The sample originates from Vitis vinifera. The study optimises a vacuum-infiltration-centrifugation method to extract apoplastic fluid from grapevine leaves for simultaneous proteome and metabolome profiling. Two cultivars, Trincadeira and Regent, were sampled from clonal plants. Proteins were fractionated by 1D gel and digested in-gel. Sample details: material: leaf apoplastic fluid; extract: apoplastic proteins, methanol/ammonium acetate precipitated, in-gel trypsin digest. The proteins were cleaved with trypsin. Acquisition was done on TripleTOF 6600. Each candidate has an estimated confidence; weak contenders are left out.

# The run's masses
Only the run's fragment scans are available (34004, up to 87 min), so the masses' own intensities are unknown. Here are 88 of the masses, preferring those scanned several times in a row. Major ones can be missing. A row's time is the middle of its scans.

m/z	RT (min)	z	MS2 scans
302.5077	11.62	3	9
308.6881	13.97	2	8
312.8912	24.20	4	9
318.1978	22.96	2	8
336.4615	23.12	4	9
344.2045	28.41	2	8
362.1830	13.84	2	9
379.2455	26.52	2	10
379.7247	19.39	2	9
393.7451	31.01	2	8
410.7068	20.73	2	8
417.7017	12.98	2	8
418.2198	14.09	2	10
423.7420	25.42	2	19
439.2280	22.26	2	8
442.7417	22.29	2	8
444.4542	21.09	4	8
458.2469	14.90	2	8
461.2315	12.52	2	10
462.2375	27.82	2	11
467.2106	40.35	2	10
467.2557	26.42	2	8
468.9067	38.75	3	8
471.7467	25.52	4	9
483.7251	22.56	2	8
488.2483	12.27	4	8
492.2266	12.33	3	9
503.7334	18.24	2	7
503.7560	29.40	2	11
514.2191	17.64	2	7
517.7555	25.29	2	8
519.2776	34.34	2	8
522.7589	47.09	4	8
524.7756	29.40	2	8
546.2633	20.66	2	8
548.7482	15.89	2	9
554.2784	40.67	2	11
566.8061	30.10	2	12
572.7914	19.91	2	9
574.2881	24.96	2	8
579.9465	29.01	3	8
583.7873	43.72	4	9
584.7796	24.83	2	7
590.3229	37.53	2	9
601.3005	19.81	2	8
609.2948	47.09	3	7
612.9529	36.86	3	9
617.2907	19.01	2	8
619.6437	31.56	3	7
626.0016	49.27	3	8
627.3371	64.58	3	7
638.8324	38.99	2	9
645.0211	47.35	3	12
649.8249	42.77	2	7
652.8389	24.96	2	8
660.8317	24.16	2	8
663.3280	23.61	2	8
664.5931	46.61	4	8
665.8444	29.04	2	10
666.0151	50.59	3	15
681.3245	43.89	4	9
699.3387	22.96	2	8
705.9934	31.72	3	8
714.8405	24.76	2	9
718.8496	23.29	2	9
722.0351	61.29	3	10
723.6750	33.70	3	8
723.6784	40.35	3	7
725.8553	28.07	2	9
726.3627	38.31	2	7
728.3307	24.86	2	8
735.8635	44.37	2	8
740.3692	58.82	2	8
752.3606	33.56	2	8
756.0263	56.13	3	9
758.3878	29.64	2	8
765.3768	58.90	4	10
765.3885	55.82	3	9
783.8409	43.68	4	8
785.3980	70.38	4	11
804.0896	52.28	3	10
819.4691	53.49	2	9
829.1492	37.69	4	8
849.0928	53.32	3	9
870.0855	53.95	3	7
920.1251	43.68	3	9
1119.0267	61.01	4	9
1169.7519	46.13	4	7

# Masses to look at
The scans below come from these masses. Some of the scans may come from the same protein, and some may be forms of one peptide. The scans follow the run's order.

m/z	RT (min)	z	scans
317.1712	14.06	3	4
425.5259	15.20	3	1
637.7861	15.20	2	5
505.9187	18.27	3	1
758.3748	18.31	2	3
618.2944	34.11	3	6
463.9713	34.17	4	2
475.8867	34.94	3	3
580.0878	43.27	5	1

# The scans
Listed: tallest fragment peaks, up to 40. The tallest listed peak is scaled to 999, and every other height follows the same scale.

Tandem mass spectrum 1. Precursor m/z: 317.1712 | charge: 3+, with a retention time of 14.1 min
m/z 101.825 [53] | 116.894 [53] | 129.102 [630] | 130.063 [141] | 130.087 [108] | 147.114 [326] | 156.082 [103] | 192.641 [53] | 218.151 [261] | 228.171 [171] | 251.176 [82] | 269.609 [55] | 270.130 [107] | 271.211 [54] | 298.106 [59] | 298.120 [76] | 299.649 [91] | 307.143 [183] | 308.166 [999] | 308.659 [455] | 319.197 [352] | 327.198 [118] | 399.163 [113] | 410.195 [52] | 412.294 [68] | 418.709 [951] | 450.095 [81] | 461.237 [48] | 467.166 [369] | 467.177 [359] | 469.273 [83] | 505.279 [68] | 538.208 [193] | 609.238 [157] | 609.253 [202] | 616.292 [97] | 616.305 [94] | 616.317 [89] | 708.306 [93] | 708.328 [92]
Sequence: LKVAAC(cam)C(cam)K (0.99)
Protein: Beta-xylosidase/alpha-L-arabinofuranosidase 2 (Xyl2_1, A0A438HJJ1)
Labelled peaks: 147.114 [y1], 307.143 [y2], 467.177 [y3], 538.208 [y4], 269.609 [y4²⁺], 609.253 [y5], 708.306 [y6], 418.709 [y7²⁺], 412.294 [b4], 129.102 [y1-H2O], 130.087 [y1-NH3], 410.195 [y7-NH3²⁺]

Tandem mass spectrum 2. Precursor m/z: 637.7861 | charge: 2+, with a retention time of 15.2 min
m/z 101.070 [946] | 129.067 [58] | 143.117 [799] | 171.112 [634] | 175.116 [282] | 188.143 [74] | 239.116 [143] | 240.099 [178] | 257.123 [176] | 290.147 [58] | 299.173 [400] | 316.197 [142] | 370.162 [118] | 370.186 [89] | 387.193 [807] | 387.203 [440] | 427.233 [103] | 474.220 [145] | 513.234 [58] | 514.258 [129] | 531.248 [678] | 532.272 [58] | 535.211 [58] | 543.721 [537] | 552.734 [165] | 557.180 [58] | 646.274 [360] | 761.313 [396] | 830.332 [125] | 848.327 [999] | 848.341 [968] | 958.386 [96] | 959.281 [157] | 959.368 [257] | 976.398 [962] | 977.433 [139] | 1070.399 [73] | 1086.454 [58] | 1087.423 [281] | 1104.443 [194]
Sequence: GLQQSDDGSPDR (0.99)
Protein: Beta-xylosidase/alpha-L-arabinofuranosidase 2 (Xyl2_1, A0A438HJJ1)
Labelled peaks: 175.116 [y1], 290.147 [y2], 387.203 [y3], 474.220 [y4], 531.248 [y5], 646.274 [y6], 761.313 [y7], 848.341 [y8], 976.398 [y9], 1104.443 [y10], 552.734 [y10²⁺], 171.112 [b2], 299.173 [b3], 427.233 [b4], 514.258 [b5], 370.162 [y3-NH3], 513.234 [y5-H2O], 830.332 [y8-H2O], 958.386 [y9-H2O], 959.368 [y9-NH3], 1086.454 [y10-H2O], 1087.423 [y10-NH3], 543.721 [y10-H2O²⁺], 143.117 [a2], 257.123 [QQ internal], 101.070 [immonium Q]

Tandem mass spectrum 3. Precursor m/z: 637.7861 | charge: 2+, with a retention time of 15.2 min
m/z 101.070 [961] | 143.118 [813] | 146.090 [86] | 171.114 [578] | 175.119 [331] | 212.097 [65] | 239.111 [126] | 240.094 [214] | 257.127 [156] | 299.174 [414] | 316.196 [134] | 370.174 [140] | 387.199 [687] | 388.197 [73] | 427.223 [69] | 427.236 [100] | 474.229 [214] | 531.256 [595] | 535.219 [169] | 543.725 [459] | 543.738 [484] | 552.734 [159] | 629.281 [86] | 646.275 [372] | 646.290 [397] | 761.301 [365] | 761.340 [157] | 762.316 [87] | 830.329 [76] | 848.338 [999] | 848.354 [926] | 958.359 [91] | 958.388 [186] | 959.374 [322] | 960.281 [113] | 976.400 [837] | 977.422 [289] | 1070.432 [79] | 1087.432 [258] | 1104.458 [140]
The same precursor as scan 2 and at about the same time. Recurring here: scan 2's y4, y5, y6, y7, y8, y9, y10 and y10²⁺.
Sequence: GLQQSDDGSPDR (0.99)
Protein: Beta-xylosidase/alpha-L-arabinofuranosidase 2 (Xyl2_1, A0A438HJJ1)
Labelled peaks: 175.119 [y1], 387.199 [y3], 474.229 [y4], 531.256 [y5], 646.275 [y6], 761.301 [y7], 848.338 [y8], 976.400 [y9], 1104.458 [y10], 552.734 [y10²⁺], 171.114 [b2], 299.174 [b3], 427.236 [b4], 629.281 [b6], 370.174 [y3-NH3], 830.329 [y8-H2O], 958.388 [y9-H2O], 959.374 [y9-NH3], 1087.432 [y10-NH3], 543.725 [y10-H2O²⁺], 143.118 [a2], 257.127 [QQ internal], 101.070 [immonium Q], 388.197 [y3 M+1], 762.316 [y7 M+1]

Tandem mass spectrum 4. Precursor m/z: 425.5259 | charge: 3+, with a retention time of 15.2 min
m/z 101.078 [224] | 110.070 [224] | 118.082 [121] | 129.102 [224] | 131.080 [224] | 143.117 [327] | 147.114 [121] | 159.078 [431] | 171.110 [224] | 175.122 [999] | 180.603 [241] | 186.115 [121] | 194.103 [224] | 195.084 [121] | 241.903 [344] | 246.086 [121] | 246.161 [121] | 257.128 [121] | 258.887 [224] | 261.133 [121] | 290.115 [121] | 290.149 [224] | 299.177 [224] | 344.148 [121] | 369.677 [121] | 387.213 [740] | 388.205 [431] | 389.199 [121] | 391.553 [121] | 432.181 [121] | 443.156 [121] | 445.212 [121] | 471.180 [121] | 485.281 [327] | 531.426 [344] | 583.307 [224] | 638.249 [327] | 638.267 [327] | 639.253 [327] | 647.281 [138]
The same neutral mass as scan 2, in a different charge state and at about the same time. Shared peaks include scan 2's b2, b3, y1, y2 and y3.
Sequence: GLQQSDDGSPDR (0.90)
Protein: Beta-xylosidase/alpha-L-arabinofuranosidase 2 (Xyl2_1, A0A438HJJ1)
Labelled peaks: 175.122 [y1], 290.149 [y2], 387.213 [y3], 194.103 [y3²⁺], 171.110 [b2], 299.177 [b3], 257.128 [y5-H2O²⁺], 143.117 [a2]

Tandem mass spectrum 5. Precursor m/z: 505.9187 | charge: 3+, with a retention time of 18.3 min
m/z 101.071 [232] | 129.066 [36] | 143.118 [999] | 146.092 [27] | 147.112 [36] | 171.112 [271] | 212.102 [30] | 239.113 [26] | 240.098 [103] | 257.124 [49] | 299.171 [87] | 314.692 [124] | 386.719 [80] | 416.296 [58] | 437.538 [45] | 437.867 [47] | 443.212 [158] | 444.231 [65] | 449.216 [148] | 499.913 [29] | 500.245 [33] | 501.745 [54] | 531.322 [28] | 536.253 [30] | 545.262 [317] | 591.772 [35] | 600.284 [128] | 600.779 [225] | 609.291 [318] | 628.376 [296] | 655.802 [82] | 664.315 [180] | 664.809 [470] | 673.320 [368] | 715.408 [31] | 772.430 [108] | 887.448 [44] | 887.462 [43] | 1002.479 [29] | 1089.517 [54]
Relative to scan 2, this peptide measures about 241.18 Da heavier. Shared peaks include that scan's b2 and b3. Shifted by that mass: scan 2's y1 to 416.296 (y3 here), y2 to 531.322 (y4 here), y3 to 628.376 (y5 here), y4 to 715.408 (y6 here), y5 to 772.430 (y7 here).
Sequence: GLQQSDDGSPDRLK (0.99)
Protein: Beta-xylosidase/alpha-L-arabinofuranosidase 2 (Xyl2_1, A0A438HJJ1)
Labelled peaks: 147.112 [y1], 416.296 [y3], 531.322 [y4], 628.376 [y5], 314.692 [y5²⁺], 715.408 [y6], 772.430 [y7], 386.719 [y7²⁺], 887.462 [y8], 444.231 [y8²⁺], 1002.479 [y9], 501.745 [y9²⁺], 1089.517 [y10], 545.262 [y10²⁺], 609.291 [y11²⁺], 673.320 [y12²⁺], 449.216 [y12³⁺], 171.112 [b2], 299.171 [b3], 536.253 [y10-H2O²⁺], 600.284 [y11-H2O²⁺], 600.779 [y11-NH3²⁺], 664.315 [y12-H2O²⁺], 664.809 [y12-NH3²⁺], 143.118 [a2], 499.913 [precursor-H2O³⁺], 500.245 [precursor-NH3³⁺], 257.124 [QQ internal], 101.071 [immonium Q]

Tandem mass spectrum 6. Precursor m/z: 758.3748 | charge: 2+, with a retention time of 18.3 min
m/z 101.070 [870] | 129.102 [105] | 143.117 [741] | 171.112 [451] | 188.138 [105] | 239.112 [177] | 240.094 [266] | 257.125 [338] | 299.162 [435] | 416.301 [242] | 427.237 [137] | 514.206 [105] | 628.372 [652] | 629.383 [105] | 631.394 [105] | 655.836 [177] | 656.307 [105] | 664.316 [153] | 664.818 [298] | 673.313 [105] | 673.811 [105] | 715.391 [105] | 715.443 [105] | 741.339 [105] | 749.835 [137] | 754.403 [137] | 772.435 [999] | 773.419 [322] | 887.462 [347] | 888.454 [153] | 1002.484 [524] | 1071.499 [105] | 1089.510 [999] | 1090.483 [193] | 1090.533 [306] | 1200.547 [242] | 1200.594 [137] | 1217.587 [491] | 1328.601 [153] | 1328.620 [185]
The same neutral mass as scan 5, at another charge and at about the same time. Recurring here: that scan's y3, y5, y6, y7, y8, y9, y10 and y12²⁺.
Sequence: GLQQSDDGSPDRLK (0.99)
Protein: Beta-xylosidase/alpha-L-arabinofuranosidase 2 (Xyl2_1, A0A438HJJ1)
Labelled peaks: 416.301 [y3], 628.372 [y5], 715.391 [y6], 772.435 [y7], 887.462 [y8], 1002.484 [y9], 1089.510 [y10], 1217.587 [y11], 673.313 [y12²⁺], 171.112 [b2], 299.162 [b3], 427.237 [b4], 129.102 [y1-H2O], 754.403 [y7-H2O], 1071.499 [y10-H2O], 1200.547 [y11-NH3], 1328.601 [y12-NH3], 664.316 [y12-H2O²⁺], 664.818 [y12-NH3²⁺], 143.117 [a2], 749.835 [precursor-NH3²⁺], 257.125 [QQ internal], 101.070 [immonium Q], 629.383 [y5 M+1], 673.811 [y12²⁺ M+1], 888.454 [y8 M+1]

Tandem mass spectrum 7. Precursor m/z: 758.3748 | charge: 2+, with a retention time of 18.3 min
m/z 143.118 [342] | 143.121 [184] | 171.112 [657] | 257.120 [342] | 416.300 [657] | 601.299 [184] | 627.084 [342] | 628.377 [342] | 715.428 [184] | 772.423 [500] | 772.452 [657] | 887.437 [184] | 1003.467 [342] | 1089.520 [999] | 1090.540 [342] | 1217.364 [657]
Same precursor as scan 6 and at about the same time. The peaks in common include scan 6's b2, y3, y5, y7 and y10.
Sequence: GLQQSDDGSPDRLK (0.99)
Protein: Beta-xylosidase/alpha-L-arabinofuranosidase 2 (Xyl2_1, A0A438HJJ1)
Labelled peaks: 416.300 [y3], 628.377 [y5], 715.428 [y6], 772.423 [y7], 887.437 [y8], 1089.520 [y10], 171.112 [b2], 143.118 [a2], 257.120 [QQ internal], 1090.540 [y10 M+1]

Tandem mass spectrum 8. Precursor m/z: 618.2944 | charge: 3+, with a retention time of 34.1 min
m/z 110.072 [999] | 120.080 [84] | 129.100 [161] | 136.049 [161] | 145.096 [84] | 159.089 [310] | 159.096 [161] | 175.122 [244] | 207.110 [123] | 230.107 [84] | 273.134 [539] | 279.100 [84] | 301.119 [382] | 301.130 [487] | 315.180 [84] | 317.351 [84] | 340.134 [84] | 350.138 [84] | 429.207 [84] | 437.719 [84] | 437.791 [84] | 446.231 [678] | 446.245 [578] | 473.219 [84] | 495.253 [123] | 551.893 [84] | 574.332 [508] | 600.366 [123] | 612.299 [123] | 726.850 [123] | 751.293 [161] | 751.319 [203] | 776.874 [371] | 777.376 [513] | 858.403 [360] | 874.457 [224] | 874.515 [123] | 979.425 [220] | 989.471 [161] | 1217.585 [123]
Sequence: HYTAYDLDNWKGVDR (0.99)
Protein: Beta-xylosidase/alpha-L-arabinofuranosidase 2 (Xyl2_1, A0A438HJJ1)
Labelled peaks: 175.122 [y1], 446.231 [y4], 574.332 [y5], 874.457 [y7], 437.719 [y7²⁺], 989.471 [y8], 495.253 [y8²⁺], 1217.585 [y10], 776.874 [y13²⁺], 858.403 [y14²⁺], 301.130 [b2], 473.219 [b4], 751.293 [b6], 979.425 [b8], 429.207 [y4-NH3], 273.134 [a2], 612.299 [precursor-H2O³⁺], 279.100 [YD internal], 315.180 [WK internal], 350.138 [AYD internal], 110.072 [immonium H], 159.089 [immonium W], 777.376 [y13²⁺ M+1]

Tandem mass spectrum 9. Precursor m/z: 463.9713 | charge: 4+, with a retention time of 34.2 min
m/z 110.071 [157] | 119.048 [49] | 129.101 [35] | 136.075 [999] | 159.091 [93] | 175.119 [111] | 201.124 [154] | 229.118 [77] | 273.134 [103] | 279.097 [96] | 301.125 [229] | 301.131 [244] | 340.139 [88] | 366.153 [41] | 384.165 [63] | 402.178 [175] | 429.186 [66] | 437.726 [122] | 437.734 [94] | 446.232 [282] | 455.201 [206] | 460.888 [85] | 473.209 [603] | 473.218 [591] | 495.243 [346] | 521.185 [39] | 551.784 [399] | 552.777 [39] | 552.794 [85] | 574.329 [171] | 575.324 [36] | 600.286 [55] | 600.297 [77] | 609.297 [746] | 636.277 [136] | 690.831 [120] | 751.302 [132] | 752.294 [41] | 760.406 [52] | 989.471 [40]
The same neutral mass as scan 8, in a different charge state and at about the same time. Shared peaks include scan 8's b4, b6, y1, y4, y5, y7²⁺, y8 and y8²⁺.
Sequence: HYTAYDLDNWKGVDR (0.99)
Protein: Beta-xylosidase/alpha-L-arabinofuranosidase 2 (Xyl2_1, A0A438HJJ1)
Labelled peaks: 175.119 [y1], 446.232 [y4], 574.329 [y5], 760.406 [y6], 437.726 [y7²⁺], 989.471 [y8], 495.243 [y8²⁺], 551.784 [y9²⁺], 609.297 [y10²⁺], 690.831 [y11²⁺], 460.888 [y11³⁺], 301.131 [b2], 402.178 [b3], 473.218 [b4], 636.277 [b5], 751.302 [b6], 600.297 [y10-H2O²⁺], 384.165 [b3-H2O], 455.201 [b4-H2O], 273.134 [a2], 201.124 [DL-CO internal], 229.118 [DL internal], 279.097 [YD internal], 110.071 [immonium H], 136.075 [immonium Y], 159.091 [immonium W], 575.324 [y5 M+1], 752.294 [b6 M+1]

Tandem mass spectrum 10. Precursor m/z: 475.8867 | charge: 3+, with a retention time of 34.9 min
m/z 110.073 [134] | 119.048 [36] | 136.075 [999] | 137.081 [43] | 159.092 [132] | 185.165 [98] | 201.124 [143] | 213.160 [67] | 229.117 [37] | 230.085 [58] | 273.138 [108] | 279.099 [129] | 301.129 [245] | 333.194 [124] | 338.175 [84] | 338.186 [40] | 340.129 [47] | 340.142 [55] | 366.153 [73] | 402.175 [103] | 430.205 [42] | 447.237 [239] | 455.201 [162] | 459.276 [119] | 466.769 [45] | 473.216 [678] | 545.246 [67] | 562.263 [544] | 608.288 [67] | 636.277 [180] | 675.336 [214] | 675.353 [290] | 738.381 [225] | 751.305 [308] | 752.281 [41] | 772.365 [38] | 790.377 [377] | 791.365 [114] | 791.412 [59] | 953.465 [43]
Relative to scan 9, this peptide measures about 427.22 Da lighter. The peaks in common include scan 9's b2, b3, b4, b5 and b6. Moved by the same mass, divided by the ion's charge: scan 9's y6 to 333.194 (y2 here), y8 to 562.263 (y4 here), y9²⁺ to 338.175 (y5²⁺ here).
Sequence: HYTAYDLDNWK (0.99)
Protein: Beta-xylosidase/alpha-L-arabinofuranosidase 2 (Xyl2_1, A0A438HJJ1)
Labelled peaks: 333.194 [y2], 447.237 [y3], 562.263 [y4], 675.353 [y5], 338.175 [y5²⁺], 790.377 [y6], 301.129 [b2], 402.175 [b3], 473.216 [b4], 636.277 [b5], 751.305 [b6], 430.205 [y3-NH3], 545.246 [y4-NH3], 772.365 [y6-H2O], 455.201 [b4-H2O], 273.138 [a2], 608.288 [a5], 201.124 [DL-CO internal], 229.117 [DL internal], 279.099 [YD internal], 110.073 [immonium H], 136.075 [immonium Y], 159.092 [immonium W], 137.081 [immonium Y M+1]

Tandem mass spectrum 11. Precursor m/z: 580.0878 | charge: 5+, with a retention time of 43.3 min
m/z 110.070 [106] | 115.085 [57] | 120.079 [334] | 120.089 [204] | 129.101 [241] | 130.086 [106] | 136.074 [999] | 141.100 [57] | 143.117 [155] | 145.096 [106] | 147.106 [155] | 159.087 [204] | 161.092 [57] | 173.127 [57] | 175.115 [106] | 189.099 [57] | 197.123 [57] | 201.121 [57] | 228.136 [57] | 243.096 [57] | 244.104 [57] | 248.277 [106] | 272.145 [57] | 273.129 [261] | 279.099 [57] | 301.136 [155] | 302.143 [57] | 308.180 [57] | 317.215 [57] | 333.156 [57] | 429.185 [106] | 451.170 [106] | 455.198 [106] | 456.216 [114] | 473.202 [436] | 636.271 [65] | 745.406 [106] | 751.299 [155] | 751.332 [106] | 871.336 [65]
Relative to scan 9, this peptide measures about 1043.55 Da heavier. Recurring here: that scan's b2, b5 and b6.
Sequence: HYTAYDLDNWKGVDRFHFNAVVTK (0.60) or none of these (0.40)
Protein: Beta-xylosidase/alpha-L-arabinofuranosidase 2 (Xyl2_1, A0A438HJJ1), if the peptide is right
Labelled peaks: 147.106 [y1], 745.406 [y13²⁺], 301.136 [b2], 473.202 [b4], 636.271 [b5], 751.299 [b6], 129.101 [y1-H2O], 130.086 [y1-NH3], 455.198 [b4-H2O], 273.129 [a2], 173.127 [VT-CO internal], 201.121 [VT internal], 279.099 [YD internal], 333.156 [FNA internal], 110.070 [immonium H], 120.079 [immonium F], 136.074 [immonium Y], 302.143 [b2 M+1]

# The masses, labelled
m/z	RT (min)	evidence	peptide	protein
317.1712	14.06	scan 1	LKVAAC(cam)C(cam)K	Beta-xylosidase/alpha-L-arabinofuranosidase 2 (A0A438HJJ1)
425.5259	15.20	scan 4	GLQQSDDGSPDR	Beta-xylosidase/alpha-L-arabinofuranosidase 2 (A0A438HJJ1)
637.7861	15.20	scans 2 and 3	GLQQSDDGSPDR	Beta-xylosidase/alpha-L-arabinofuranosidase 2 (A0A438HJJ1)
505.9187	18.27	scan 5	GLQQSDDGSPDRLK	Beta-xylosidase/alpha-L-arabinofuranosidase 2 (A0A438HJJ1)
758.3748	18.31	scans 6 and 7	GLQQSDDGSPDRLK	Beta-xylosidase/alpha-L-arabinofuranosidase 2 (A0A438HJJ1)
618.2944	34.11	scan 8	HYTAYDLDNWKGVDR	Beta-xylosidase/alpha-L-arabinofuranosidase 2 (A0A438HJJ1)
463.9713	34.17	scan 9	HYTAYDLDNWKGVDR	Beta-xylosidase/alpha-L-arabinofuranosidase 2 (A0A438HJJ1)
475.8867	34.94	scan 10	HYTAYDLDNWK	Beta-xylosidase/alpha-L-arabinofuranosidase 2 (A0A438HJJ1)
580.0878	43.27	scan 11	HYTAYDLDNWKGVDRFHFNAVVTK (uncertain)	Beta-xylosidase/alpha-L-arabinofuranosidase 2 (A0A438HJJ1), if the peptide is right

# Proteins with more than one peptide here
- Scans 1, 2, 3, 4, 5, 6, 7, 8, 9 and 10: 5 peptides of Beta-xylosidase/alpha-L-arabinofuranosidase 2 (Xyl2_1, A0A438HJJ1). These scans cover residues 201-235 of its 774 residues. Scan 11 may belong here too.